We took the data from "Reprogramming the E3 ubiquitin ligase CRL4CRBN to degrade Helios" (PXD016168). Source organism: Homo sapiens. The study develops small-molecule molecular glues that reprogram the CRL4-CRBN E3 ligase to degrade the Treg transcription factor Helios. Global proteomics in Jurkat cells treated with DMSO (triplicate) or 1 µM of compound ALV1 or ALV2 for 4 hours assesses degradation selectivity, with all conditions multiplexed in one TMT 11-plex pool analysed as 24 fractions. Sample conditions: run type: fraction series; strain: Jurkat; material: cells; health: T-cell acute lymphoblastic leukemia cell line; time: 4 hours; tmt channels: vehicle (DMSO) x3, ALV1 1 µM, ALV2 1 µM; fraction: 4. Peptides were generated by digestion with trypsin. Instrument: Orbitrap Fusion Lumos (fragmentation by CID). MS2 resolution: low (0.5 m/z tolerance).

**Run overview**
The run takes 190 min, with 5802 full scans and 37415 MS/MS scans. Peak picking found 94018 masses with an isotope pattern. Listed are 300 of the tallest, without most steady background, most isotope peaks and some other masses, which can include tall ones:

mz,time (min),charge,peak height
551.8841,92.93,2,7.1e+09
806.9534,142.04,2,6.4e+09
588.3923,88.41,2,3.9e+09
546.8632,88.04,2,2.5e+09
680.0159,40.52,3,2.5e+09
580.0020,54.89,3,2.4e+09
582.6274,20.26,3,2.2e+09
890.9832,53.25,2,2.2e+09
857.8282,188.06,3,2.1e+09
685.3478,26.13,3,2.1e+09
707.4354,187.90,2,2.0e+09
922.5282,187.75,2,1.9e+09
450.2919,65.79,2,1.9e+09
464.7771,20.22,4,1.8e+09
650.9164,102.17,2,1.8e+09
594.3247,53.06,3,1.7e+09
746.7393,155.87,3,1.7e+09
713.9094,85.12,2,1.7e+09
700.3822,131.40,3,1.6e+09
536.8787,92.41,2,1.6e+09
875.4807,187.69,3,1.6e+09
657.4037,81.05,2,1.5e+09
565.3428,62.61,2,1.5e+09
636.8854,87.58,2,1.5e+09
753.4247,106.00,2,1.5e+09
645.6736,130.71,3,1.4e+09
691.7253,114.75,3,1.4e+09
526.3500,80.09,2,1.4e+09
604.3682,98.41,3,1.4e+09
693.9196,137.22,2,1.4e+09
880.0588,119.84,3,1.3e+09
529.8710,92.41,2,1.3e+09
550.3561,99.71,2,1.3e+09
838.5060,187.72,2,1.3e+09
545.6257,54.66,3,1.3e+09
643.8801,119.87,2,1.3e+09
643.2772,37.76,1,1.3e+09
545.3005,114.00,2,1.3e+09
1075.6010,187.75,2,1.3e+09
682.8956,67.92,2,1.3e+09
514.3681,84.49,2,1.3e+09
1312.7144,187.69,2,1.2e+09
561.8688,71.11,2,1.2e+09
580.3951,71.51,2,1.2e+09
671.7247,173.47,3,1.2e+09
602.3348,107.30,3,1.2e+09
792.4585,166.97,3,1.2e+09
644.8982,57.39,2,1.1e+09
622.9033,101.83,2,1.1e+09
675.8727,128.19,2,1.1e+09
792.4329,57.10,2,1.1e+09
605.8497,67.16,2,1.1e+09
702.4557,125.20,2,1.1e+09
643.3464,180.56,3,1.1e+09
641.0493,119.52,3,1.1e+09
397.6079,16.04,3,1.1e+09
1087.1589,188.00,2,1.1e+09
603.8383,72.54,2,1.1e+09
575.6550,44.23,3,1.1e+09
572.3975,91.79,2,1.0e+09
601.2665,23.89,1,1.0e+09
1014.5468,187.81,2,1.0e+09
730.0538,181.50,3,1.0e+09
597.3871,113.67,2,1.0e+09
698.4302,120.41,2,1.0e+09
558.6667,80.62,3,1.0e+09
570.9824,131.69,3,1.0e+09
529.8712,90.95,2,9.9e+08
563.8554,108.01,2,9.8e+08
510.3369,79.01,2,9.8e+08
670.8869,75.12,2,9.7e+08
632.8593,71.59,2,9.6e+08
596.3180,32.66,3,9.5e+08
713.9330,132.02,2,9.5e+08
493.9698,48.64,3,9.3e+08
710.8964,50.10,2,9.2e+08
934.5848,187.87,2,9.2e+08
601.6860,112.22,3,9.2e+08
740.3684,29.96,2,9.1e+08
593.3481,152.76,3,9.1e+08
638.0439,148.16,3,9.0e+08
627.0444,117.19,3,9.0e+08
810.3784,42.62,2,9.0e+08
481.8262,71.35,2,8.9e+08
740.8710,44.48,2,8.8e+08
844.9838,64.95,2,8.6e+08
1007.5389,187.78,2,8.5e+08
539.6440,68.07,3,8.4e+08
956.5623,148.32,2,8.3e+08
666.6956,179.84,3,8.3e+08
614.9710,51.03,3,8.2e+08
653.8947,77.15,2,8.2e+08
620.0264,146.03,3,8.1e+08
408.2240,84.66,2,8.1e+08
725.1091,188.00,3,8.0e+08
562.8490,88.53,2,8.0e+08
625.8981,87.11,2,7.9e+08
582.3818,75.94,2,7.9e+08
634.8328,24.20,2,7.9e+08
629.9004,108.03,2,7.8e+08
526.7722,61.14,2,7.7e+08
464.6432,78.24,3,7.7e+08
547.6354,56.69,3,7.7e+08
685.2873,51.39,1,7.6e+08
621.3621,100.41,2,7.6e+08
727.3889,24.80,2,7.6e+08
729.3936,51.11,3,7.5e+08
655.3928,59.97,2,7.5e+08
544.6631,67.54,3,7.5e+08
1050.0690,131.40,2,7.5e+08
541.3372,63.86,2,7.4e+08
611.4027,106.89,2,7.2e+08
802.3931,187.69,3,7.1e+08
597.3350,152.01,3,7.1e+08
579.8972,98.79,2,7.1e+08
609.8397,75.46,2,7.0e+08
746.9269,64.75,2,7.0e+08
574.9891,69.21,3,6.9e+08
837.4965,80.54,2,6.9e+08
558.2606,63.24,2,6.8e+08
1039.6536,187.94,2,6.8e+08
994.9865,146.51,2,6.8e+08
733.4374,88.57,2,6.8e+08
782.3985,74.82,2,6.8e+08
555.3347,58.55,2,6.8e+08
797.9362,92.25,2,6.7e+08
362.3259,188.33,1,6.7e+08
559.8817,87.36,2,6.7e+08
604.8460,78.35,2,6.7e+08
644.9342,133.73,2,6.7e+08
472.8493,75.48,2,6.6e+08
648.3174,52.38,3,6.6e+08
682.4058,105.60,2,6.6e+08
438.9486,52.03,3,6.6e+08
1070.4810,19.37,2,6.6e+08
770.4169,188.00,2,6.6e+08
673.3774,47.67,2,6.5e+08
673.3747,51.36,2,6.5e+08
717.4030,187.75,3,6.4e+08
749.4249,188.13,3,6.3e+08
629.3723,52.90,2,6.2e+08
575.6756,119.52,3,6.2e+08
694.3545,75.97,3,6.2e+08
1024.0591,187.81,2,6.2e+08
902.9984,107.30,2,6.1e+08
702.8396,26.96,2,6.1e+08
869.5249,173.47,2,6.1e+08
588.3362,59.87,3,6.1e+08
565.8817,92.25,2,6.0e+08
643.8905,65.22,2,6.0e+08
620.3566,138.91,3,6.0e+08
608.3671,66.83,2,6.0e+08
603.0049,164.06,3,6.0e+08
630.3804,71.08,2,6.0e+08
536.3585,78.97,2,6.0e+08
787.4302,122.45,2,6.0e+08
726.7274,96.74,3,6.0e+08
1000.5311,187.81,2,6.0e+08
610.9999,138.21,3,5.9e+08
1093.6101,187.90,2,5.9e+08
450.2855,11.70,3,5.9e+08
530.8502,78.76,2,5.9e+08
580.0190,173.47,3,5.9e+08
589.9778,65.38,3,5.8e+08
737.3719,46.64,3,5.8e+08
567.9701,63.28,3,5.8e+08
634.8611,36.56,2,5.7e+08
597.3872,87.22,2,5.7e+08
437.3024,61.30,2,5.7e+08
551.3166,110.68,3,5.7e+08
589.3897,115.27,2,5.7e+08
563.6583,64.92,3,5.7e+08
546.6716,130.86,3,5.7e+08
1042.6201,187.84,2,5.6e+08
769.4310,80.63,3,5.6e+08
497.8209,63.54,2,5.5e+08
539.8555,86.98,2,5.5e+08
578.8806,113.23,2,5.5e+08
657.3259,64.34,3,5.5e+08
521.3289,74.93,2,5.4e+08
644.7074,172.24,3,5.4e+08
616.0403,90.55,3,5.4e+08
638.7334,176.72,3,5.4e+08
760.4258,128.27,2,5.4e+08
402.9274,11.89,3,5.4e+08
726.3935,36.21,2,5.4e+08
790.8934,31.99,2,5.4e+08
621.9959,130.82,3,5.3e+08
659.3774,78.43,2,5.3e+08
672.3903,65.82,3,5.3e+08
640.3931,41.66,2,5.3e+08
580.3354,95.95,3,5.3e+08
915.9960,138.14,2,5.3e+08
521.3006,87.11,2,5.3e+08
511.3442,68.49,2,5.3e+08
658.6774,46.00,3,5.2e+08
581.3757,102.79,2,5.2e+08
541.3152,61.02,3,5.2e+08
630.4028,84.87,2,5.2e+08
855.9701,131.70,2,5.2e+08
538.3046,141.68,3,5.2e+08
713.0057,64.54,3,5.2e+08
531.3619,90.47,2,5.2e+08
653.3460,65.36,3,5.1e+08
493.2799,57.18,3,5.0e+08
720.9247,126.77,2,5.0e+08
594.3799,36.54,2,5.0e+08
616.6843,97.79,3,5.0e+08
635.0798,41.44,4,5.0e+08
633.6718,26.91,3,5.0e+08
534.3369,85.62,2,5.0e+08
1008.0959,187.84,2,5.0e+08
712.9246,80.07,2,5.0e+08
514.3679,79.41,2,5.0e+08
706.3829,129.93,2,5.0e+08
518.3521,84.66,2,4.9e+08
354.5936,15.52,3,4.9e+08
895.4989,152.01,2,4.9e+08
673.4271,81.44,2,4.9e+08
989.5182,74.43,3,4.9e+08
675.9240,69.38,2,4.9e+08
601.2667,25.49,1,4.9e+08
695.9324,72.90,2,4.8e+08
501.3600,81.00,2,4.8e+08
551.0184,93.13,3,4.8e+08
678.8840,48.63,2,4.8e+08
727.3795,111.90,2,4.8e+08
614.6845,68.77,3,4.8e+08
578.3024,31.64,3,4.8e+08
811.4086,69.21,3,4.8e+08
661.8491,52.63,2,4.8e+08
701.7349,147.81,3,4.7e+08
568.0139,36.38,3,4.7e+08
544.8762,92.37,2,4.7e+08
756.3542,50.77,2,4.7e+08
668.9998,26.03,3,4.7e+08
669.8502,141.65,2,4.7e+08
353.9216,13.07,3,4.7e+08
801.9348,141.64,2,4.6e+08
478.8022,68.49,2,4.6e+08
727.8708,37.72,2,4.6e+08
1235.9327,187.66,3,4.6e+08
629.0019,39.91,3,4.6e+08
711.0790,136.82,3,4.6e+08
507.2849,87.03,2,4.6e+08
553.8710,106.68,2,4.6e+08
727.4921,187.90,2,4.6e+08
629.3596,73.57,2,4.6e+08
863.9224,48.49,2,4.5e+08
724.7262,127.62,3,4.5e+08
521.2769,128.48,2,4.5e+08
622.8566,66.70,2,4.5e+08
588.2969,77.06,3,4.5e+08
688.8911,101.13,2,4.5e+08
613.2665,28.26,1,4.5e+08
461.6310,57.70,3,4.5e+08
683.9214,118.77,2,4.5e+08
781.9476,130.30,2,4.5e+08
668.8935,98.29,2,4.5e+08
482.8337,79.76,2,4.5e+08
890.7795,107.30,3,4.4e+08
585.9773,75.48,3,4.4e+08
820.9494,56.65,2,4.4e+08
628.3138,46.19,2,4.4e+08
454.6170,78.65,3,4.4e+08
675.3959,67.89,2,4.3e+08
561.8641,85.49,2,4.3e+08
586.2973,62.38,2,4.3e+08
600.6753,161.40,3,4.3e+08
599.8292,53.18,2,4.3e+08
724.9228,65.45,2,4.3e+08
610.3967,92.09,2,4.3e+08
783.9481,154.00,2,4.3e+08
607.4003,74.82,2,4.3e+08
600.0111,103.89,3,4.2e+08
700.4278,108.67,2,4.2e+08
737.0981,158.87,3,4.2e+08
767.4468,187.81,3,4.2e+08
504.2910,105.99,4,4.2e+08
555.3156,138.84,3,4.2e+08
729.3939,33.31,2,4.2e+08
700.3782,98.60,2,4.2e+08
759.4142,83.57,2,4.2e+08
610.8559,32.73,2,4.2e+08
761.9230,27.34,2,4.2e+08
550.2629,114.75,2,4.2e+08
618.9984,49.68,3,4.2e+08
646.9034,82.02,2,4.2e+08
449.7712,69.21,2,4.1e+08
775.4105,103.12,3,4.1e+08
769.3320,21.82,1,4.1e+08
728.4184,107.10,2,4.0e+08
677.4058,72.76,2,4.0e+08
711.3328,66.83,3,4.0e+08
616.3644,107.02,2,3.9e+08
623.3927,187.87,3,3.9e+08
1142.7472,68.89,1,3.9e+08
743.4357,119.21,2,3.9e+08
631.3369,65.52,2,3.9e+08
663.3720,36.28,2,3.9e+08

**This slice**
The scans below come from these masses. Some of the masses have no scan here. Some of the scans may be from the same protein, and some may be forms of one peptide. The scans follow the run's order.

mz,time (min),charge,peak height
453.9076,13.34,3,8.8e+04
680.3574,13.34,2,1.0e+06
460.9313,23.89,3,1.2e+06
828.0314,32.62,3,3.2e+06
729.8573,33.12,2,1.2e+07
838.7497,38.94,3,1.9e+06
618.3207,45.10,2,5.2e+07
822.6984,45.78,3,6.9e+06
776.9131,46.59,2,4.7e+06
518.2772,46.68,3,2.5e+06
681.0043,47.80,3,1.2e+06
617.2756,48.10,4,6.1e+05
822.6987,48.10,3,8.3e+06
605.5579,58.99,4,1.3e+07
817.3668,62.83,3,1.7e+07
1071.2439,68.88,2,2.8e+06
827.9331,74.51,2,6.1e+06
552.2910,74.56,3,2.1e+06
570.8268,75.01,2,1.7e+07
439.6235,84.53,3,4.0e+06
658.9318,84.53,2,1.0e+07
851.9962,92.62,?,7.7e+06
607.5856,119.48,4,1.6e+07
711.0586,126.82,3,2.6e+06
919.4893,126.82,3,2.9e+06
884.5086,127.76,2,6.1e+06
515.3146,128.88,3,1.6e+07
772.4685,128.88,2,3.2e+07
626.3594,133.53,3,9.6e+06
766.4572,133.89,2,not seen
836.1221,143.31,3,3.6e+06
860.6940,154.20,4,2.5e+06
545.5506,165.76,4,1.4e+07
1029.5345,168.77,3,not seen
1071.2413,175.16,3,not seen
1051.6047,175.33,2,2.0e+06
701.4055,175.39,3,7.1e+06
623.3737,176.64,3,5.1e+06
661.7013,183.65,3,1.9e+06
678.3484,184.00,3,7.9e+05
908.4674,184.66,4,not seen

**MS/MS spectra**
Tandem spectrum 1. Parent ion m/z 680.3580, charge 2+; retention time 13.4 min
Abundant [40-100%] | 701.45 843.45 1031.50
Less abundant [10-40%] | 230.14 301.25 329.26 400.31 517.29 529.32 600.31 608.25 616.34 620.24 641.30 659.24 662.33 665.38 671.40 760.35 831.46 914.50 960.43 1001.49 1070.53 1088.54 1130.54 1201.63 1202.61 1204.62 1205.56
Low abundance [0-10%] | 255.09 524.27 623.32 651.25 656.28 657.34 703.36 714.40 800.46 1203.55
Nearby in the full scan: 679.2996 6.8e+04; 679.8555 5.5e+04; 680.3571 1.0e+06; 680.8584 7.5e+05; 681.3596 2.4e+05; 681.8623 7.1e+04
What it could be:
1. [TMT6plex]-VAEAGGEASSPR	99%
Protein: Docking protein 2 (DOK2, O60496)
What each peak is:
- y11, 1031.50
- b7, 843.45
- y9, 831.46
- y5, 517.29
- b3, 529.32
- p-H2O++, 671.40
- b1, 329.26
- y8, 760.35
- y10, 960.43
- b4, 600.31
- b9, 1001.49
- b8, 914.50
- b2, 400.31
- b10, 1088.54
- b10-H2O, 1070.53
- a1, 301.25
- b5, 657.34
- y2-NH3, 255.09
- y7, 703.36
- b6, 714.40

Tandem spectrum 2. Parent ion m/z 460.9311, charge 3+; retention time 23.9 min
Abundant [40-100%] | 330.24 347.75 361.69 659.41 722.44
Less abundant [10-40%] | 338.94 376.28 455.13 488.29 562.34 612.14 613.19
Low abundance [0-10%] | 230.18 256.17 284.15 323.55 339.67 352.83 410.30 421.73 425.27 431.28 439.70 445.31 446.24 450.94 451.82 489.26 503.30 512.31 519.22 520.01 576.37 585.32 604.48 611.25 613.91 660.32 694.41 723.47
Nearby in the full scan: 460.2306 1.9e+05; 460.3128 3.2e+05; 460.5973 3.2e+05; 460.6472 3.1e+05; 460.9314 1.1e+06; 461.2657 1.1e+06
What it could be:
1. [TMT6plex]-SNGPHPWK[TMT6plex]	99%
Protein: Protein MMS22-like (MMS22L, Q6ZRQ5)
What each peak is:
- y3++, 330.24
- y3, 659.41
- b5, 722.44
- b5++, 361.69
- y2, 562.34
- y1, 376.28
- b3, 488.29
- p-H2O+++, 455.13
- y3 M+1, 660.32
- b4-H2O++, 284.15
- b4, 585.32
- b3 M+1, 489.26
- b2, 431.28
- b7++, 503.30
- b5 M+1, 723.47
- b6++, 410.30

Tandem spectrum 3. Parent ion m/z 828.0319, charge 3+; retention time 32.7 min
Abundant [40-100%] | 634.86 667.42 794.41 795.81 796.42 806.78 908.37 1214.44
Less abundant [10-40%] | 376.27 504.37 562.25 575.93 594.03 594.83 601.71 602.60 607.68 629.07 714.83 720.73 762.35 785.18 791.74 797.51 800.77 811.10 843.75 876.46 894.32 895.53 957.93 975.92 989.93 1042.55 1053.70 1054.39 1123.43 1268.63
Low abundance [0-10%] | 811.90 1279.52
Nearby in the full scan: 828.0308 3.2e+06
What it could be:
1. [TMT6plex]-GHM[Oxidation]C[Carbamidomethyl]YC[Carbamidomethyl]C[Carbamidomethyl]PEM[Oxidation]VEYQK[TMT6plex]	99%
Protein: Pogo transposable element with ZNF domain (POGZ, Q7Z3K3)
What each peak is:
- y4, 796.42
- b12++, 908.37
- b10++, 794.41
- y3, 667.42
- b7, 1214.44
- y8++, 634.86
- b11++, 843.75
- y2, 504.37
- b13++, 989.93
- y5, 895.53
- b9++, 720.73
- b6, 1054.39
- y8, 1268.63
- y4 M+1, 797.51
- b7++, 607.68
- y1, 376.27
- y9++, 714.83
- y11++ or b5-H2O, 876.46
- b5, 894.32
- y6, 1042.55
- b10-H2O++, 785.18

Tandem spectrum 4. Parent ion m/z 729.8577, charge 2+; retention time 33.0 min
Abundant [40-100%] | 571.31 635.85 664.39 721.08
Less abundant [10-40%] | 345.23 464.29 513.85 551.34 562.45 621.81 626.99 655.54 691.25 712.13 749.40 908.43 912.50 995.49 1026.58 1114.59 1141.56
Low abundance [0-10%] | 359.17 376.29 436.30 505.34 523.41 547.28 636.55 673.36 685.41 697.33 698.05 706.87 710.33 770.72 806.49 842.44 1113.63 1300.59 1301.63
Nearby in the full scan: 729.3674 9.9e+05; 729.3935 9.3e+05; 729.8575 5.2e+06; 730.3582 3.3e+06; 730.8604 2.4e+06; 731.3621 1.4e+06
What it could be:
1. [TMT6plex]-PHSPTYNDEGL	99%
Protein: Ubiquinol-cytochrome c reductase complex assembly factor 1 (UQCC1, Q9NVA1)
What each peak is:
- b9++, 635.85
- b8++, 571.31
- b10++, 664.39
- p-H2O++, 721.08
- b3, 551.34
- b6, 912.50
- y10-H2O, 1114.59
- b9-H2O++, 626.99
- y8, 908.43
- b8-H2O++, 562.45
- b2, 464.29
- b7, 1026.58
- b7++, 513.85
- b8, 1141.56
- y9, 995.49
- b5, 749.40
- y6, 710.33
- a8, 1113.63
- y5, 547.28
- a2, 436.30
- a3, 523.41

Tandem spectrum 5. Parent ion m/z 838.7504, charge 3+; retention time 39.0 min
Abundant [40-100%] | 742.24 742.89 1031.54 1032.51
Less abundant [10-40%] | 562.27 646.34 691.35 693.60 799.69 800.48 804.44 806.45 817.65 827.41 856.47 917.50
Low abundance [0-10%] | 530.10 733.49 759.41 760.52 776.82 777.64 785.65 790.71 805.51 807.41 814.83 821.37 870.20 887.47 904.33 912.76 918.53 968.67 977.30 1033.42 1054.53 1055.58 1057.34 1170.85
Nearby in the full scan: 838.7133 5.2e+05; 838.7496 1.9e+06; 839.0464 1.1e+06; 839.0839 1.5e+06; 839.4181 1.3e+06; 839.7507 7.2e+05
What it could be:
1. [TMT6plex]-SNGSAIQNGSGGSNHLLEC[Carbamidomethyl]GGLR	90%
Protein: Forkhead box protein P1 (FOXP1, Q9H334)
What each peak is:
- y7, 804.44
- y6, 691.35
- b15++, 799.69
- b5, 646.34
- y5, 562.27
- y8, 917.50
- y7 M+1, 805.51
- b6, 759.41
- y9, 1054.53
- b7, 887.47
- b22++, 1170.85
- b17++, 912.76

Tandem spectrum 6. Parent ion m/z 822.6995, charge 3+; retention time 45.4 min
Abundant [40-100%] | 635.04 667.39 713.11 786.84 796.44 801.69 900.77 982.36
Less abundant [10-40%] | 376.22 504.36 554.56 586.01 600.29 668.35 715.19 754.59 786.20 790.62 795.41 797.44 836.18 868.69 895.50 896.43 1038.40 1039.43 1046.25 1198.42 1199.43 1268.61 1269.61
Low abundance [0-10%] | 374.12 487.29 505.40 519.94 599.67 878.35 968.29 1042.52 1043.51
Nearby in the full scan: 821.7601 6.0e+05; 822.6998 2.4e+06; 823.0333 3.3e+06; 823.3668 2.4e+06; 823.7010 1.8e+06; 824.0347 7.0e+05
Relative to scan 3, the neutral mass is about 16.00 Da lighter. Shared peaks include scan 3's y1, y2, y3, y4, y5, y6, y8 and y8++. Shifted by that mass, divided by the ion's charge: scan 3's b5 to 878.35, b6 to 1038.40, b7 to 1198.42, b7++ to 599.67, b9++ to 713.11.
What it could be:
1. [TMT6plex]-GHMC[Carbamidomethyl]YC[Carbamidomethyl]C[Carbamidomethyl]PEM[Oxidation]VEYQK[TMT6plex]	99%
Protein: Pogo transposable element with ZNF domain (POGZ, Q7Z3K3)
What each peak is:
- b12++, 900.77
- y4, 796.44
- y8++, 635.04
- y3, 667.39
- b9++, 713.11
- b13++, 982.36
- b7, 1198.42
- b10++, 786.20
- y2, 504.36
- b7 M+1, 1199.43
- b14++, 1046.25
- y4 M+1, 797.44
- b11++, 836.18
- b4 or y9++, 715.19
- y5, 895.50
- y1, 376.22
- y3 M+1, 668.35
- y8, 1268.61
- y5 M+1, 896.43
- b6, 1038.40
- b6 M+1, 1039.43
- b7++, 599.67
- y2 M+1, 505.40
- y6, 1042.52
- b6++, 519.94
- b5, 878.35
- y6 M+1, 1043.51
- y2-NH3, 487.29

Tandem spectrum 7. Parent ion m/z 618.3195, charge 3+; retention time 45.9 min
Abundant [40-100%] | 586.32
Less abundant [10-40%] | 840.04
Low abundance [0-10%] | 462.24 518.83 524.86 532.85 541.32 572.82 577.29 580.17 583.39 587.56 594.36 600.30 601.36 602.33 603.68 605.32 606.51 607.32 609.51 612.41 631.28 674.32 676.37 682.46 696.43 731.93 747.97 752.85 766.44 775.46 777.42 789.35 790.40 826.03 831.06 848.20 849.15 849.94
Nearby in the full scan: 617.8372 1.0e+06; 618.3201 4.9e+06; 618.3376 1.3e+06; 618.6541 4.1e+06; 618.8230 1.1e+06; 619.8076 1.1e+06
What it could be:
1. [TMT6plex]-EFAVTMRPTEASER	99%
Protein: Docking protein 2 (DOK2, O60496)
What each peak is:
- b13++, 840.04
- y7, 789.35
- b10++, 696.43
- b7++, 532.85
- b12++, 775.46
- y4, 462.24
- y13++, 747.97
- b4, 676.37
- b3, 577.29
- b11++, 731.93
- y7 M+1, 790.40

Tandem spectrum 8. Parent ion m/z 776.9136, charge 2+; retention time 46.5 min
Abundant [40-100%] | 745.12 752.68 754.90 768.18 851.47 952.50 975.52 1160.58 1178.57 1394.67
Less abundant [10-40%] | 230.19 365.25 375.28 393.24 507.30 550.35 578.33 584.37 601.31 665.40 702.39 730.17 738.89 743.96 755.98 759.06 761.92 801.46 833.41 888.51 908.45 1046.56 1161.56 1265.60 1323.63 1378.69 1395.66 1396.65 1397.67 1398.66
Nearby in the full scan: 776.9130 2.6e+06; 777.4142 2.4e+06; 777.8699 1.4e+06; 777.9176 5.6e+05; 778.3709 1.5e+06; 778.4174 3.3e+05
What it could be:
1. [TMT6plex]-YNASSVTPESLR	99%
Protein: Copper-transporting ATPase 1 (ATP7A, Q04656)
What each peak is:
- b7, 952.50
- p-H2O++, 768.18
- y11, 1160.58
- b9, 1178.57
- y9, 975.52
- b6, 851.47
- y5, 601.31
- b2, 507.30
- y10, 1046.56
- y3, 375.28
- b3, 578.33
- y6, 702.39
- y8, 888.51
- b1, 393.24
- y5-NH3, 584.37
- b11, 1378.69
- b4, 665.40
- b6-H2O, 833.41
- a3, 550.35
- y7, 801.46
- a1, 365.25
- b10, 1265.60

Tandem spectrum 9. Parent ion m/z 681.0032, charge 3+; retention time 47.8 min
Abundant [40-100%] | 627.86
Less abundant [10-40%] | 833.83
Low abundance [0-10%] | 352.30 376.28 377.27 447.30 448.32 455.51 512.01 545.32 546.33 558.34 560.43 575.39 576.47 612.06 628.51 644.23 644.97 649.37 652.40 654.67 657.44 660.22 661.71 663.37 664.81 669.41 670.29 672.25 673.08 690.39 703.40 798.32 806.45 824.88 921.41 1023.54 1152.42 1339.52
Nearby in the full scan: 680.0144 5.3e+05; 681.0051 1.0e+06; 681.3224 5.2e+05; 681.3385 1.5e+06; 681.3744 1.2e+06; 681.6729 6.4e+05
What it could be:
1. [TMT6plex]-SDLPC[Carbamidomethyl]GYEAEDQAK[TMT6plex]	90%
Protein: Kinesin heavy chain isoform 5A (KIF5A, Q12840)
What each peak is:
- b13++, 833.83
- y1, 376.28
- y2, 447.30
- b3, 545.32
- y4-H2O, 672.25
- y3-NH3, 558.34
- b8++, 576.47
- y1 M+1, 377.27
- b3 M+1, 546.33
- y2 M+1, 448.32
- y4-H2O M+1, 673.08

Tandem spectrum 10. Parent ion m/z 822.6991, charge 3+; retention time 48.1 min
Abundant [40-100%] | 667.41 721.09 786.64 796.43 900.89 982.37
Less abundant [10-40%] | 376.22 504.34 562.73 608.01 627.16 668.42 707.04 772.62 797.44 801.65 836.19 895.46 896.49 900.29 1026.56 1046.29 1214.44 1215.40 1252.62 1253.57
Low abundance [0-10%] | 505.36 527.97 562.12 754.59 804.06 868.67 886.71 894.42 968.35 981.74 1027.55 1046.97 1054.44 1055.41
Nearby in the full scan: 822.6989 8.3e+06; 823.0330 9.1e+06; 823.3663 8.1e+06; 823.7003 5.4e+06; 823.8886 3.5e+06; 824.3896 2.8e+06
Same precursor as scan 6, but 3 min later. A modification may sit on another residue here, which would move the fragments between the two sites. The peaks in common include scan 6's b12++, b13++, b14++, y1, y2, y3, y4 and y5.
What it could be:
1. [TMT6plex]-GHM[Oxidation]C[Carbamidomethyl]YC[Carbamidomethyl]C[Carbamidomethyl]PEMVEYQK[TMT6plex]	99%
Protein: Pogo transposable element with ZNF domain (POGZ, Q7Z3K3)
What each peak is:
- b9++, 721.09
- b10++ or y10++, 786.64
- y4, 796.43
- y3, 667.41
- b13++, 982.37
- b11++, 836.19
- y4 M+1, 797.44
- b14++, 1046.29
- y5, 895.46
- y2, 504.34
- b7++, 608.01
- b12++, 900.29
- y8++, 627.16
- y5 M+1, 896.49
- y1, 376.22
- y3 M+1, 668.42
- b7, 1214.44
- y9++, 707.04
- y8, 1252.62
- y6, 1026.56
- y2 M+1, 505.36
- y6 M+1, 1027.55
- b6, 1054.44
- b5, 894.42
- b6++, 527.97
- y11++, 868.67

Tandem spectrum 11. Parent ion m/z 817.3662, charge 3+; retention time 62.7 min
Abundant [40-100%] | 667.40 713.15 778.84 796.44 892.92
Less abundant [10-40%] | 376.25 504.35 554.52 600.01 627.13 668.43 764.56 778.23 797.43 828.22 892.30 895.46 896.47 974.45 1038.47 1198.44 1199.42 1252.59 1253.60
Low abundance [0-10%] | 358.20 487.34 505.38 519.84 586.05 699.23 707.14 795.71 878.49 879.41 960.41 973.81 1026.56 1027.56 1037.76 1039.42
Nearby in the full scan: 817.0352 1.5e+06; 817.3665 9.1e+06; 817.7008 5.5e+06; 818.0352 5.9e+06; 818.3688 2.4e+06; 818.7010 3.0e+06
Compared with scan 10, the neutral mass is about 16.00 Da lighter. Shared peaks include scan 10's y2, y3, y4, y5, y6, y8, y8++ and y9++. Moved by the same mass, divided by the ion's charge: that scan's b6++ to 519.84, b7 to 1198.44, b7++ to 600.01, b9++ to 713.15, b11++ to 828.22.
What it could be:
1. [TMT6plex]-GHMC[Carbamidomethyl]YC[Carbamidomethyl]C[Carbamidomethyl]PEMVEYQK[TMT6plex]	99%
Protein: Pogo transposable element with ZNF domain (POGZ, Q7Z3K3)
What each peak is:
- b9++, 713.15
- y4, 796.44
- y3, 667.40
- y2, 504.35
- b11++, 828.22
- y4 M+1, 797.43
- y5, 895.46
- b12++, 892.30
- b7, 1198.44
- y8++, 627.13
- b7++, 600.01
- b7 M+1, 1199.42
- y3 M+1, 668.43
- y1, 376.25
- y5 M+1, 896.47
- y8, 1252.59
- y2 M+1, 505.38
- y5-NH3 or b5, 878.49
- y6, 1026.56
- y9++, 707.14
- b13++, 973.81
- b6++, 519.84
- y2-NH3, 487.34
- b14++, 1037.76

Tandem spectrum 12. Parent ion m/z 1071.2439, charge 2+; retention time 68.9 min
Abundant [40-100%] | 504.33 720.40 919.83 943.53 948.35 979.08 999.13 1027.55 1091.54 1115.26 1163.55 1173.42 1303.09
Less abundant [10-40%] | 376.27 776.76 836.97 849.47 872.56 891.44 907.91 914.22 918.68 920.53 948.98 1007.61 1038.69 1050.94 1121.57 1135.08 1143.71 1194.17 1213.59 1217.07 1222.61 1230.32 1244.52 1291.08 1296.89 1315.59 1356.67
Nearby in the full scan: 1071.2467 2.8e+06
What it could be: no confident match

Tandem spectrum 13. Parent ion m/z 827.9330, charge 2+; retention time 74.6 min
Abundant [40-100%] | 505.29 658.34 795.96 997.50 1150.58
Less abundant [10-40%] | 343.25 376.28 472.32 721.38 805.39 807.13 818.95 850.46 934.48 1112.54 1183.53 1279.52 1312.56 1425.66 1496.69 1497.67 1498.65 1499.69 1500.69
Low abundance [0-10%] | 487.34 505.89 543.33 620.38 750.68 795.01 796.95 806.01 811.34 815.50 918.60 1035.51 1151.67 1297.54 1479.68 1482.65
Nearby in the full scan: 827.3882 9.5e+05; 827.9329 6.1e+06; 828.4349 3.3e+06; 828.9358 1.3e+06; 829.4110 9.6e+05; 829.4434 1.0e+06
What it could be:
1. [TMT6plex]-LEADFETDEK[TMT6plex]	99%
Protein: Zinc finger FYVE domain-containing protein 16 (ZFYVE16, Q7Z3T8)
What each peak is:
- b8, 1150.58
- b4, 658.34
- y6, 997.50
- y2, 505.29
- y8, 1183.53
- y9, 1312.56
- b6, 934.48
- b2, 472.32
- y4, 721.38
- p-H2O++, 818.95
- b9, 1279.52
- y7, 1112.54
- y1, 376.28
- b5, 805.39
- b1, 343.25
- y5, 850.46
- b3, 543.33
- b7, 1035.51
- y3, 620.38
- y2-H2O, 487.34
- b8 M+1, 1151.67

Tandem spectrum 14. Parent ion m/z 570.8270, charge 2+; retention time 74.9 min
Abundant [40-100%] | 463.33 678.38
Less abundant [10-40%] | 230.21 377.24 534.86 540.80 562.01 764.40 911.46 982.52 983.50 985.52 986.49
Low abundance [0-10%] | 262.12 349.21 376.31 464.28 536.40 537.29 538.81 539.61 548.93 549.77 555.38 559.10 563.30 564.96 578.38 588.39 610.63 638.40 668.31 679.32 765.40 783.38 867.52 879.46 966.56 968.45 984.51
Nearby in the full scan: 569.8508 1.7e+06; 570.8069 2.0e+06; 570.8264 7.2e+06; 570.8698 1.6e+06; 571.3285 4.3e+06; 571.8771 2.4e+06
What it could be: no peptide assigned

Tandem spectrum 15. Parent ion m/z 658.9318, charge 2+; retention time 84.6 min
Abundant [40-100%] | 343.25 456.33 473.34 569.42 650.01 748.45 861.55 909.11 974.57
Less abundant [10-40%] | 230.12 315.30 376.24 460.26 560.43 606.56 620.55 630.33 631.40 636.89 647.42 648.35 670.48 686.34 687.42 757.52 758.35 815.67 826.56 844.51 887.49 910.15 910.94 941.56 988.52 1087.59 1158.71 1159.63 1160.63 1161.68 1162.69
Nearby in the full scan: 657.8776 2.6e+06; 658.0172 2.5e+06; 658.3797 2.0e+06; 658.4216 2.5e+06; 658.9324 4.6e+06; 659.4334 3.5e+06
What it could be:
1. [TMT6plex]-LLITSSPK[TMT6plex]	99%
Protein: Histone-lysine N-methyltransferase, H3 lysine-36 specific (NSD1, Q96L73)
What each peak is:
- y5, 748.45
- b2, 456.33
- b3, 569.42
- y6, 861.55
- y2, 473.34
- y7, 974.57
- p-H2O++, 650.01
- b1, 343.25
- y4, 647.42
- y1, 376.24
- b6, 844.51
- y4-NH3, 630.33
- b4, 670.48
- b6-H2O, 826.56
- y3, 560.43
- b5, 757.52
- a1, 315.30
- b7, 941.56
- y4 M+1, 648.35

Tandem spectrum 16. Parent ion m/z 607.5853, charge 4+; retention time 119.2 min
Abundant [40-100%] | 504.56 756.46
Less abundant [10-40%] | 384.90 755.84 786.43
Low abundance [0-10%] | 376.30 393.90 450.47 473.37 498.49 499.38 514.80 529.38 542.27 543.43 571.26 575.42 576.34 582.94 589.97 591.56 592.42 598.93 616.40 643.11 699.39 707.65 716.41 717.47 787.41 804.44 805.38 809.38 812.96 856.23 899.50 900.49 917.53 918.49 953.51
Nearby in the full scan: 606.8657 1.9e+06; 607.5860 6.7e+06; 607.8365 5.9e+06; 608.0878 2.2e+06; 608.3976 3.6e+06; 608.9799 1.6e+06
What it could be: not identified

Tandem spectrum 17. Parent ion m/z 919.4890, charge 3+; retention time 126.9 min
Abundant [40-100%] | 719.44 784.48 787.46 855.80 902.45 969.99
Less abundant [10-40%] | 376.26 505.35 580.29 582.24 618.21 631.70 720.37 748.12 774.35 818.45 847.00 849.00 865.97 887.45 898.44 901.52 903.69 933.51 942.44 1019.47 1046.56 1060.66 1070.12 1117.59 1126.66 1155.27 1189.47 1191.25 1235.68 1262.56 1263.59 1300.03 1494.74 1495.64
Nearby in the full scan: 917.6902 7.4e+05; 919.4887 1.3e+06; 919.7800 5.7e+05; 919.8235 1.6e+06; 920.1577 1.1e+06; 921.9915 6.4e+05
What it could be:
1. [TMT6plex]-RQNGEEGYVPTSYIDVTLEK[TMT6plex]	99%
Protein: Formin-binding protein 1-like (FNBP1L, Q5T0N5)
What each peak is:
- b15++, 969.99
- y4, 719.44
- b13++, 855.80
- b16++, 1019.47
- b9, 1262.56
- b8++, 582.24
- b9++, 631.70
- y5, 818.45
- y6, 933.51
- y11, 1494.74
- y3, 618.21
- y7, 1046.56
- b17++, 1070.12
- y2, 505.35
- b18++, 1126.66
- b12++, 774.35
- b19++, 1191.25
- b13-H2O++, 847.00
- y11++, 748.12
- y1, 376.26
- b18-H2O++, 1117.59
- y11 M+1, 1495.64
- b9 M+1, 1263.59
- y14-H2O++, 898.44
- y4 M+1, 720.37

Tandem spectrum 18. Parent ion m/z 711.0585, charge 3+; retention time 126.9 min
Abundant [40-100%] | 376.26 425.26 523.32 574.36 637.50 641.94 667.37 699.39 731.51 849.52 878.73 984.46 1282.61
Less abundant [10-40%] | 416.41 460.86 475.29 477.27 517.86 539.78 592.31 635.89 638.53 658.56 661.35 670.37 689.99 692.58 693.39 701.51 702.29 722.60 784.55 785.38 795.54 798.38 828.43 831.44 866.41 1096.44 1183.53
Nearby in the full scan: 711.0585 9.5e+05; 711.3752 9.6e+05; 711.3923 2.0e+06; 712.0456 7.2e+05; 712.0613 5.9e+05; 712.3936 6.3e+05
What it could be:
1. VQLDTIQGELNAPTQFK[TMT6plex]	99%
Protein: Nucleoporin p54 (NUP54, Q7Z3B4)
What each peak is:
- y5++, 425.26
- y8++, 574.36
- b12++, 641.94
- b16++, 878.73
- y10++, 667.37
- y1, 376.26
- y2, 523.32
- y5, 849.52
- b9, 984.46
- y11++, 731.51
- b12, 1282.61
- y6++, 460.86
- b7, 798.38
- b6, 670.37
- y7++, 517.86
- y10-H2O++, 658.56
- y11-H2O++, 722.60
- y5-H2O, 831.44

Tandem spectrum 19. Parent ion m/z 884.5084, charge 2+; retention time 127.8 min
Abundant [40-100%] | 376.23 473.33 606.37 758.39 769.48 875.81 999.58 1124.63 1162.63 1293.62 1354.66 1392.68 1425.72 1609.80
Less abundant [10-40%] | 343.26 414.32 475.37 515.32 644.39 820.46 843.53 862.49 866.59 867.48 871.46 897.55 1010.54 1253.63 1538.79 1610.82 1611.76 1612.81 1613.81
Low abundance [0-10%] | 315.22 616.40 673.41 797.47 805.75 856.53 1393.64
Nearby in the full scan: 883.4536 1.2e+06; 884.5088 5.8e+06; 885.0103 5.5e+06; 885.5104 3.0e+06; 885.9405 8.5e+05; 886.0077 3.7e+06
What it could be:
1. [TMT6plex]-LATENLQYMVK[TMT6plex]	99%
Protein: Protein MMS22-like (MMS22L, Q6ZRQ5)
What each peak is:
- p-H2O++, 875.81
- b10, 1392.68
- y1, 376.23
- b7, 999.58
- y4, 769.48
- y10, 1425.72
- y7, 1124.63
- b9, 1293.62
- b8, 1162.63
- y9, 1354.66
- b5, 758.39
- y3, 606.37
- b4, 644.39
- b6, 871.46
- y5, 897.55
- y2, 475.37
- y6, 1010.54
- y8, 1253.63
- b2, 414.32
- b1, 343.26
- b3, 515.32
- a6, 843.53
- a1, 315.22
- a4, 616.40
- b10 M+1, 1393.64

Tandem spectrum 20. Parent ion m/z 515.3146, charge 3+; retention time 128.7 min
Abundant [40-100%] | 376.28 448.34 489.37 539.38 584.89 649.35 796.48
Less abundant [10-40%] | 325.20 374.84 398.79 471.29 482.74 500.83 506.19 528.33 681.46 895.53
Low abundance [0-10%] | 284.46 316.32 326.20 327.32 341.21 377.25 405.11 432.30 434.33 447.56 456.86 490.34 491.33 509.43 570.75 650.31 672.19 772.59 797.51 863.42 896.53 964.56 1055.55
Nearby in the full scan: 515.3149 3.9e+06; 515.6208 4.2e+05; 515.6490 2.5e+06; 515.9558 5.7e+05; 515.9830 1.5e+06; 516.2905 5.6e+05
What it could be:
1. [TMT6plex]-IQPLDVC[Carbamidomethyl]IK[TMT6plex]	99%
Protein: Pogo transposable element with ZNF domain (POGZ, Q7Z3K3)
What each peak is:
- y1, 376.28
- y2, 489.37
- b6++, 448.34
- b8++, 584.89
- b5, 796.48
- y3, 649.35
- y3++, 325.20
- b7++, 528.33
- y4++, 374.84
- b6, 895.53
- b5++, 398.79
- b2, 471.29
- b4, 681.46
- b7, 1055.55
- y5, 863.42
- b4++, 341.21
- y5++, 432.30
- y1 M+1, 377.25
- b5 M+1, 797.51
- y2 M+1, 490.34
- y3 M+1, 650.31
- p-H2O+++, 509.43
- b6 M+1, 896.53

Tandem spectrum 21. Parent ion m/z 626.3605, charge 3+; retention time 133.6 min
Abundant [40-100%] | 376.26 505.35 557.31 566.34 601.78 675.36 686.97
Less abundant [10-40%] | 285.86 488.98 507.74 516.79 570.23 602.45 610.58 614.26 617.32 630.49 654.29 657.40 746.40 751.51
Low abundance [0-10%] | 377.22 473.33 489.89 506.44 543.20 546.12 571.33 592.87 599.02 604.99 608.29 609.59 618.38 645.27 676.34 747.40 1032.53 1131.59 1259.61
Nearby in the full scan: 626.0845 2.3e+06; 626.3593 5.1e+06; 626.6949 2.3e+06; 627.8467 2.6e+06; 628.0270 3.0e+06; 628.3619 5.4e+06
What it could be:
1. [TMT6plex]-STLGDLDTVAGLEK[TMT6plex]	99%
Protein: Myomegalin (PDE4DIP, Q5VU43)
What each peak is:
- b12++, 686.97
- b9-H2O++, 557.31
- b10++, 601.78
- y2, 505.35
- y1, 376.26
- y4, 675.36
- b9++, 566.34
- b13++, 751.51
- y5, 746.40
- b4-H2O, 570.23
- b8++, 516.79
- b11++, 630.49
- y4-H2O, 657.40
- b8-H2O++, 507.74
- y3, 618.38
- b9, 1131.59
- y2 M+1, 506.44
- b10-H2O++, 592.87
- y4 M+1, 676.34
- b11, 1259.61
- y5 M+1, 747.40
- b8, 1032.53
- y10++, 645.27
- y1 M+1, 377.22

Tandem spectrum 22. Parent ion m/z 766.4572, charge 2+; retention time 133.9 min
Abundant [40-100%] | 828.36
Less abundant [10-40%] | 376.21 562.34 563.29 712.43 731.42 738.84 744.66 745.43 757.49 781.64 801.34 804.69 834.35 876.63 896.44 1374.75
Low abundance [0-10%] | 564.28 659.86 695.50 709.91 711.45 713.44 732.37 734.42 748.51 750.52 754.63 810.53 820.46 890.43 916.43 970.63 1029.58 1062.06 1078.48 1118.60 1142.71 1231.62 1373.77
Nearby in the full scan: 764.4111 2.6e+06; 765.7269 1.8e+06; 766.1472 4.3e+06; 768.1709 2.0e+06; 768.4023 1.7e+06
What it could be:
1. [TMT6plex]-LAAMANNLQK[TMT6plex]	90%
Protein: Probable RNA-binding protein 23 (RBM23, Q86U06)
What each peak is:
- y5-NH3, 828.36
- p-H2O++, 757.49
- y4, 731.42
- y1, 376.21
- b6, 801.34
- y8, 1118.60
- y4 M+1, 732.37
- y7-H2O, 1029.58
- y6, 916.43

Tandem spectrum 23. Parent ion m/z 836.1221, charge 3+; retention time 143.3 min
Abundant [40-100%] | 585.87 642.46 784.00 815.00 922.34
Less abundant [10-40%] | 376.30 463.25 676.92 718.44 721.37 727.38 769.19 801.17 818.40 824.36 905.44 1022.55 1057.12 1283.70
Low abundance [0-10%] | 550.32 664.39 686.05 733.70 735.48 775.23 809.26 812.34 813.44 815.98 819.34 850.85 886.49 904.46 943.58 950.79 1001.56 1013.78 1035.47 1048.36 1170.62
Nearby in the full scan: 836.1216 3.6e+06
What it could be:
1. [TMT6plex]-QENAGTLNILSTLSNGNSSK[TMT6plex]	99%
Protein: Histone-lysine N-methyltransferase 2A (KMT2A, Q03164)
What each peak is:
- b13-H2O++, 784.00
- y7 or b16++, 922.34
- b10++, 642.46
- b9++, 585.87
- y6-NH3, 818.40
- b18++, 1022.55
- b19-H2O++, 1057.12
- y7-NH3, 905.44
- y5, 721.37
- b12-H2O++, 727.38
- y2, 463.25
- y1, 376.30
- b10, 1283.70
- b11-H2O++, 676.92
- b9, 1170.62
- b11++, 686.05
- b6-H2O, 812.34
- y3, 550.32
- y18-H2O++, 1001.56
- y8, 1035.47
- y6-NH3 M+1, 819.34
- y4, 664.39
- y7-H2O, 904.46
- b7, 943.58

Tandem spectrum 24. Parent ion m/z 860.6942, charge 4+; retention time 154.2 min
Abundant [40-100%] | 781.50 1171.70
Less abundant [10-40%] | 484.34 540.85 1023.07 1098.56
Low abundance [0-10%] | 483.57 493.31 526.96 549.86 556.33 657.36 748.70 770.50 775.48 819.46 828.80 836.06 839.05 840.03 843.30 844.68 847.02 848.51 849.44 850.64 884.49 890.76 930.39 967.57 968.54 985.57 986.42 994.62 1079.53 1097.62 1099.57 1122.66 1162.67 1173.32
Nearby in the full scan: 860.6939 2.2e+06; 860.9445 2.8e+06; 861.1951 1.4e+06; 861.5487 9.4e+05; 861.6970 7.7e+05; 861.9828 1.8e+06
What it could be:
1. [TMT6plex]-LVNTLNTIPSLGQS[Phospho]PGPVVVSNNSSAHGSQR	65%
2. [TMT6plex]-LVNTLNTIPSLGQSPGPVVVSNNSSAHGS[Phospho]QR	5%
3. none of these	30%
Positional isomers that this scan does not fully resolve.
Protein: Pogo transposable element with ZNF domain (POGZ, Q7Z3K3), if the peptide is right
What each peak is under the best match:
- y23++, 1171.70
- y23+++, 781.50
- b8, 1098.56
- y20++, 1023.07
- b7++, 493.31
- b8++, 549.86
- b5, 770.50
- b7, 985.57
- y23-H2O++, 1162.67
- b4, 657.36
- y18++, 930.39
- y23-H3PO4++, 1122.66
- b7 M+1, 986.42

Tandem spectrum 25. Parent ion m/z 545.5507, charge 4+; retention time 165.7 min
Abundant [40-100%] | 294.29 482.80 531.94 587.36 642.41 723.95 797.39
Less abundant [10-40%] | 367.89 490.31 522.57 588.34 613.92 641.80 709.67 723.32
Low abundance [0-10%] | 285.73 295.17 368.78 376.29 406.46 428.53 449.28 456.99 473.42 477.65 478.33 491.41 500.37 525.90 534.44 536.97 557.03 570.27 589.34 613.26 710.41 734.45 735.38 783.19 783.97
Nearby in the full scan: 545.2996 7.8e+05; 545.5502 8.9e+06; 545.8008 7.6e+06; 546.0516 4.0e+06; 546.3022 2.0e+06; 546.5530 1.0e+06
What it could be:
1. [TMT6plex]-HSDELTSLLGYFPNK[TMT6plex]	99%
Protein: DNA repair protein RAD50 (RAD50, Q92878)
What each peak is:
- b12++, 797.39
- y3, 587.36
- y3++, 294.29
- y3 M+1, 588.34
- y4++, 367.89
- b11++, 723.32
- b10++, 641.80
- y2, 490.31
- b9++, 613.26
- y1, 376.29
- b8++, 557.03
- y7++, 534.44
- b5++, 406.46
- y4, 734.45
- b7++, 500.37

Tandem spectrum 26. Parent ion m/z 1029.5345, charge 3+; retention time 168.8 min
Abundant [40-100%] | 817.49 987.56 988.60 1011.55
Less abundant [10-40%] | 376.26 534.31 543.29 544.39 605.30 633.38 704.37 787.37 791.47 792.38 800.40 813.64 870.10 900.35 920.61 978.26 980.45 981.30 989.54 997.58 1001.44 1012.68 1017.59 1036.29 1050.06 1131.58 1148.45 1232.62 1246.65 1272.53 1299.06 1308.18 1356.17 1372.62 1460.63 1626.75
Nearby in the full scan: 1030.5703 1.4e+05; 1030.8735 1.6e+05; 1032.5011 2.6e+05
What it could be: no confident match

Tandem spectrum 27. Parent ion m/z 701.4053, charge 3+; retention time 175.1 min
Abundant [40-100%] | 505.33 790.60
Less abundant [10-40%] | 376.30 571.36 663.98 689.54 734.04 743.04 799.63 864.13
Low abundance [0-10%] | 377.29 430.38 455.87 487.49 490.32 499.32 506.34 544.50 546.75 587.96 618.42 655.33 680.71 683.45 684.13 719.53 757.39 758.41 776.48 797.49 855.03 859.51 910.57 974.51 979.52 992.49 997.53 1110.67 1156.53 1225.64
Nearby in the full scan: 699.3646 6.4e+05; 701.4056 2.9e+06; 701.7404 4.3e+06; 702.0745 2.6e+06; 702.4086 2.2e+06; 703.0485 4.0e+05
What it could be:
1. [TMT6plex]-ELVPELSLDTGTLEK[TMT6plex]	99%
Protein: Copper-transporting ATPase 1 (ATP7A, Q04656)
What each peak is:
- b13-H2O++, 790.60
- y2, 505.33
- y1, 376.30
- b14++, 864.13
- b12++, 743.04
- b12-H2O++, 734.04
- b13++, 799.63
- b10++, 663.98
- b3, 571.36
- b11-H2O++, 683.45
- b14-H2O++, 855.03
- y3, 618.42
- y2 M+1, 506.34
- y7-H2O, 974.51
- b8-H2O++, 546.75
- y5, 776.48
- y4, 719.53
- b7-H2O++, 490.32
- b9, 1225.64
- b6, 910.57
- b7++, 499.32
- b8, 1110.67
- b5, 797.49
- y8-H2O++, 544.50
- b7, 997.53
- y7, 992.49
- y1 M+1, 377.29

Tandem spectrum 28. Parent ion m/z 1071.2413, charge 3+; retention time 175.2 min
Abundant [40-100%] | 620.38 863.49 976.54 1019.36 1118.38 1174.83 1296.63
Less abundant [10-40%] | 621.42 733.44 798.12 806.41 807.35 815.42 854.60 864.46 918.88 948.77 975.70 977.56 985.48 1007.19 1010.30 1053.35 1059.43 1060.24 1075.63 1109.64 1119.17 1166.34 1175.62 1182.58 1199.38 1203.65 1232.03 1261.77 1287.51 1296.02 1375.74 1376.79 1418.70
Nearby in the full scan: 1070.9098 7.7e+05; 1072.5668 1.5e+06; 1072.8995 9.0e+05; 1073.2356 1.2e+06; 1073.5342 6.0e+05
What it could be:
1. [TMT6plex]-DNIQDAVTIHEEIQN[Deamidated]SVVLGGEPFK[TMT6plex]	35%
2. [TMT6plex]-DNIQDAVTIHEEIQNSVVLGGEPFK[TMT6plex] via the M+1 peak	30%
3. [TMT6plex]-DNIQDAVTIHEEIQ[Deamidated]NSVVLGGEPFK[TMT6plex]	20%
The extra dalton could be deamidation or an isotope peak.
Protein: Zinc finger FYVE domain-containing protein 16 (ZFYVE16, Q7Z3T8)
What each peak is under the best match:
- y9, 1174.83
- b18++, 1118.38
- b22++, 1296.63
- y6, 863.49
- y7, 976.54
- y3, 620.38
- b16++, 1019.36
- b12++, 798.12
- b14++ or y23+++, 918.88
- b15++, 975.70
- b20++, 1203.65
- y5, 806.41
- b13++, 854.60
- y6 M+1, 864.46
- y7 M+1, 977.56
- y20++, 1199.38
- b24++, 1418.70
- b5, 815.42
- b19-H2O++, 1166.34
- y11, 1376.79
- b21++, 1232.03
- y3 M+1, 621.42
- y10, 1261.77
- b7, 985.48
- y8, 1075.63
- b18-H2O++, 1109.64
- y16++, 1007.19
- b9-NH3, 1182.58
- y5 M+1, 807.35
- b11++, 733.44

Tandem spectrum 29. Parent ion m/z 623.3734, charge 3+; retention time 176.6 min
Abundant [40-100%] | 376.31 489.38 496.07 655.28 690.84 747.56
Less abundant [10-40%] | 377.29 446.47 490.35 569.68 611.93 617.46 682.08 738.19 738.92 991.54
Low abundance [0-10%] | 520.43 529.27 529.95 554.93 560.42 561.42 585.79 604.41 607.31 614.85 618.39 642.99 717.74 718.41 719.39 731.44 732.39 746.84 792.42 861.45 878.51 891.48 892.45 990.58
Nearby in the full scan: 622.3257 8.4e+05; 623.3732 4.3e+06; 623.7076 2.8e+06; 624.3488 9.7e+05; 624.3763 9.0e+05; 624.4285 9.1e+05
What it could be:
1. [TMT6plex]-VTGASFVVFNGALK[TMT6plex]	99%
Protein: Zinc finger FYVE domain-containing protein 16 (ZFYVE16, Q7Z3T8)
What each peak is:
- b12++, 690.84
- y1, 376.31
- b11++, 655.28
- b8++, 496.07
- y2, 489.38
- b9++, 569.68
- b7++, 446.47
- y1 M+1, 377.29
- b13-H2O++, 738.19
- y2 M+1, 490.35
- y4, 617.46
- y3, 560.42
- b8, 990.58
- b13++, 746.84
- b7, 891.48
- y5, 731.44
- y4 M+1, 618.39
- b6, 792.42
- y6, 878.51
- y8-H2O++, 529.95
- y5 M+1, 732.39
- y6-NH3, 861.45

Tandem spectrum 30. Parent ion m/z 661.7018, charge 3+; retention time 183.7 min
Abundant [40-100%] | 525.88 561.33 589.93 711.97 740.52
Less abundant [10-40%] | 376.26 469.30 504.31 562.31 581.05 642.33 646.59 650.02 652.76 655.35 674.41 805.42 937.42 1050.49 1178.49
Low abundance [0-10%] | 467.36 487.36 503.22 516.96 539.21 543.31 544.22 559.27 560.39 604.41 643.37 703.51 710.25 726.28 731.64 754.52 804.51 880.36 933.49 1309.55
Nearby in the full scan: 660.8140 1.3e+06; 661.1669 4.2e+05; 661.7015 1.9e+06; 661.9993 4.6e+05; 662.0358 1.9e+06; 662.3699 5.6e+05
What it could be:
1. [TMT6plex]-AFNFGNGLQMLGQK[TMT6plex]	99%
Protein: Fatty acid CoA ligase Acsl3 (ACSL3, O95573)
What each peak is:
- y3, 561.33
- b11++, 711.97
- b9++, 589.93
- b8++, 525.88
- b12++, 740.52
- y2, 504.31
- y1, 376.26
- b9-H2O++, 581.05
- b7++, 469.30
- y4, 674.41
- b10-H2O++, 646.59
- b10++, 655.35
- b7, 937.42
- b8, 1050.49
- y5, 805.42
- b9, 1178.49
- b3-H2O or y3-NH3, 544.22
- b12-H2O++, 731.64
- b8-H2O++, 516.96
- b13++, 804.51
- b6, 880.36
- y6, 933.49
- y2-NH3, 487.36
- y6++, 467.36
- b10, 1309.55

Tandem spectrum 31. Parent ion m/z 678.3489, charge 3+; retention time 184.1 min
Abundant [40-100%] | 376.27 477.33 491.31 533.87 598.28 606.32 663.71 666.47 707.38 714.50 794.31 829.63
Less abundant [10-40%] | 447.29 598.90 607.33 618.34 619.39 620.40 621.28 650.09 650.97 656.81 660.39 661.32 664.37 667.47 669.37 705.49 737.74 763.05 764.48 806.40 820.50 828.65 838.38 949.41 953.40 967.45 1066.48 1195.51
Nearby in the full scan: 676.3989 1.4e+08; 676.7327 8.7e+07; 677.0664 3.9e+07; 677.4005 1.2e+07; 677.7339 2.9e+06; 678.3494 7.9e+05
What it could be:
1. [TMT6plex]-DVYAQFLEMTDDK[TMT6plex]	99%
Protein: WD repeat domain phosphoinositide-interacting protein 3 (WDR45B, Q5MNZ6)
What each peak is:
- b10++, 714.50
- b8++, 598.28
- y4, 707.38
- y3, 606.32
- b7++, 533.87
- y2, 491.31
- y1, 376.27
- b12++, 829.63
- b9++, 663.71
- b6++, 477.33
- b5, 806.40
- b4-H2O, 660.39
- b6, 953.40
- y5, 838.38
- b7, 1066.48
- b8, 1195.51
- y6-H2O, 949.41
- b11-H2O++, 763.05
- b4-H2O M+1, 661.32
- y6, 967.45

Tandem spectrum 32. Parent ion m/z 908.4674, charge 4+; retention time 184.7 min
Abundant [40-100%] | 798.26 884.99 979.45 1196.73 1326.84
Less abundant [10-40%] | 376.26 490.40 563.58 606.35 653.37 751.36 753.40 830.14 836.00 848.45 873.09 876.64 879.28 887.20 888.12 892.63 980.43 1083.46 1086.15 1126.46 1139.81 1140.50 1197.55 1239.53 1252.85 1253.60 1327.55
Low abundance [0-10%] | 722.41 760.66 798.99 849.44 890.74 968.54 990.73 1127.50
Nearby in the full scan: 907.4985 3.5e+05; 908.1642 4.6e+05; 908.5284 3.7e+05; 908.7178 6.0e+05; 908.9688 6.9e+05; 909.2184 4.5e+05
What it could be:
1. [TMT6plex]-VVLHDGDPNEPVSDYINANIIM[Oxidation]PEFETK[TMT6plex]	90%
Protein: Tyrosine-protein phosphatase non-receptor type 11 (PTPN11, Q06124)
What each peak is:
- y6, 979.45
- b22++, 1326.84
- b20++, 1196.73
- b21++, 1253.60
- b19++, 1140.50
- y6 M+1, 980.43
- y6++, 490.40
- y7, 1126.46
- b10++, 653.37
- y8, 1239.53
- b18++, 1083.46
- y1, 376.26
- b12++, 751.36
- y3, 606.35
- y4, 753.40
- y7 M+1, 1127.50
- b16++, 990.73

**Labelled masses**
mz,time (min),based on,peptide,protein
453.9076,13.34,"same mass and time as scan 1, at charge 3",[TMT6plex]-VAEAGGEASSPR,DOK2
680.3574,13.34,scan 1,[TMT6plex]-VAEAGGEASSPR,DOK2
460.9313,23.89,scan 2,[TMT6plex]-SNGPHPWK[TMT6plex],MMS22L
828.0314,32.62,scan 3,[TMT6plex]-GHM[Oxidation]C[Carbamidomethyl]YC[Carbamidomethyl]C[Carbamidomethyl]PEM[Oxidation]VEYQK[TMT6plex],POGZ
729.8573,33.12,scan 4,[TMT6plex]-PHSPTYNDEGL,UQCC1
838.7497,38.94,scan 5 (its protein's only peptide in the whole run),[TMT6plex]-SNGSAIQNGSGGSNHLLEC[Carbamidomethyl]GGLR,FOXP1 (rests on one peptide)
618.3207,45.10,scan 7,[TMT6plex]-EFAVTMRPTEASER,DOK2
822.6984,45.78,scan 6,[TMT6plex]-GHMC[Carbamidomethyl]YC[Carbamidomethyl]C[Carbamidomethyl]PEM[Oxidation]VEYQK[TMT6plex],POGZ
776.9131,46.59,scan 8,[TMT6plex]-YNASSVTPESLR,ATP7A
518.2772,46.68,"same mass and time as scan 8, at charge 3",[TMT6plex]-YNASSVTPESLR,ATP7A
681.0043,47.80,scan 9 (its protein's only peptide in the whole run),[TMT6plex]-SDLPC[Carbamidomethyl]GYEAEDQAK[TMT6plex],KIF5A (rests on one peptide)
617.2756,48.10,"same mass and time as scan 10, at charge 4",[TMT6plex]-GHM[Oxidation]C[Carbamidomethyl]YC[Carbamidomethyl]C[Carbamidomethyl]PEMVEYQK[TMT6plex],POGZ
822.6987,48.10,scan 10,[TMT6plex]-GHM[Oxidation]C[Carbamidomethyl]YC[Carbamidomethyl]C[Carbamidomethyl]PEMVEYQK[TMT6plex],POGZ
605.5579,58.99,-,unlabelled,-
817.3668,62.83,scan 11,[TMT6plex]-GHMC[Carbamidomethyl]YC[Carbamidomethyl]C[Carbamidomethyl]PEMVEYQK[TMT6plex],POGZ
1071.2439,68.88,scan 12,unlabelled,-
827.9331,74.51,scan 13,[TMT6plex]-LEADFETDEK[TMT6plex],ZFYVE16
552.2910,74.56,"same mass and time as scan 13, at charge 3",[TMT6plex]-LEADFETDEK[TMT6plex],ZFYVE16
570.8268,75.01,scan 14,unlabelled,-
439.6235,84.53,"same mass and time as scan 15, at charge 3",[TMT6plex]-LLITSSPK[TMT6plex],NSD1
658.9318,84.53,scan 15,[TMT6plex]-LLITSSPK[TMT6plex],NSD1
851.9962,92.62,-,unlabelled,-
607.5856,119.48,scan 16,unlabelled,-
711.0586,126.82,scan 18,VQLDTIQGELNAPTQFK[TMT6plex],NUP54
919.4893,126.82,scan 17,[TMT6plex]-RQNGEEGYVPTSYIDVTLEK[TMT6plex],FNBP1L
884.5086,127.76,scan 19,[TMT6plex]-LATENLQYMVK[TMT6plex],MMS22L
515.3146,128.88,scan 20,[TMT6plex]-IQPLDVC[Carbamidomethyl]IK[TMT6plex],POGZ
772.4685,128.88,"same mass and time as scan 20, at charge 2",[TMT6plex]-IQPLDVC[Carbamidomethyl]IK[TMT6plex],POGZ
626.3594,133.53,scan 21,[TMT6plex]-STLGDLDTVAGLEK[TMT6plex],PDE4DIP
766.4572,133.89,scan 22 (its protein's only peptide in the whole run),[TMT6plex]-LAAMANNLQK[TMT6plex],RBM23 (rests on one peptide)
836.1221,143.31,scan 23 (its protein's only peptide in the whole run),[TMT6plex]-QENAGTLNILSTLSNGNSSK[TMT6plex],KMT2A (rests on one peptide)
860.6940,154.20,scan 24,[TMT6plex]-LVNTLNTIPSLGQS[Phospho]PGPVVVSNNSSAHGSQR (uncertain),"POGZ, if the peptide is right"
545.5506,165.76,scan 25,[TMT6plex]-HSDELTSLLGYFPNK[TMT6plex],RAD50
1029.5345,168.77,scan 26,unlabelled,-
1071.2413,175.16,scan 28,[TMT6plex]-DNIQDAVTIHEEIQN[Deamidated]SVVLGGEPFK[TMT6plex] (uncertain),ZFYVE16
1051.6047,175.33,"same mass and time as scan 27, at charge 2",[TMT6plex]-ELVPELSLDTGTLEK[TMT6plex],ATP7A
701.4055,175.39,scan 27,[TMT6plex]-ELVPELSLDTGTLEK[TMT6plex],ATP7A
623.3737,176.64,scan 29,[TMT6plex]-VTGASFVVFNGALK[TMT6plex],ZFYVE16
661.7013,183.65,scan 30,[TMT6plex]-AFNFGNGLQMLGQK[TMT6plex],ACSL3
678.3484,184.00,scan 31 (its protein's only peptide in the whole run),[TMT6plex]-DVYAQFLEMTDDK[TMT6plex],WDR45B (rests on one peptide)
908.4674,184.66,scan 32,[TMT6plex]-VVLHDGDPNEPVSDYINANIIM[Oxidation]PEFETK[TMT6plex],PTPN11

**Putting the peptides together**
- Scans 1 and 7: 2 peptides of Docking protein 2 (DOK2, O60496). These scans cover residues 68-79 and 150-163 of its 412 residues.
- Scans 2 and 19: 2 peptides of Protein MMS22-like (MMS22L, Q6ZRQ5). These scans cover residues 498-505 and 1132-1142 of its 1243 residues.
- Scans 3, 6, 10, 11 and 20: 2 peptides of Pogo transposable element with ZNF domain (POGZ, Q7Z3K3). These scans cover residues 392-406 and 1261-1269 of its 1410 residues. Scan 24 may belong here too.
- Scans 8 and 27: 2 peptides of Copper-transporting ATPase 1 (ATP7A, Q04656). These scans cover residues 141-155 and 321-332 of its 1500 residues.
- Scans 13, 28 and 29: 3 peptides of Zinc finger FYVE domain-containing protein 16 (ZFYVE16, Q7Z3T8). These scans cover residues 405-429, 1315-1328 and 1416-1425 of its 1539 residues.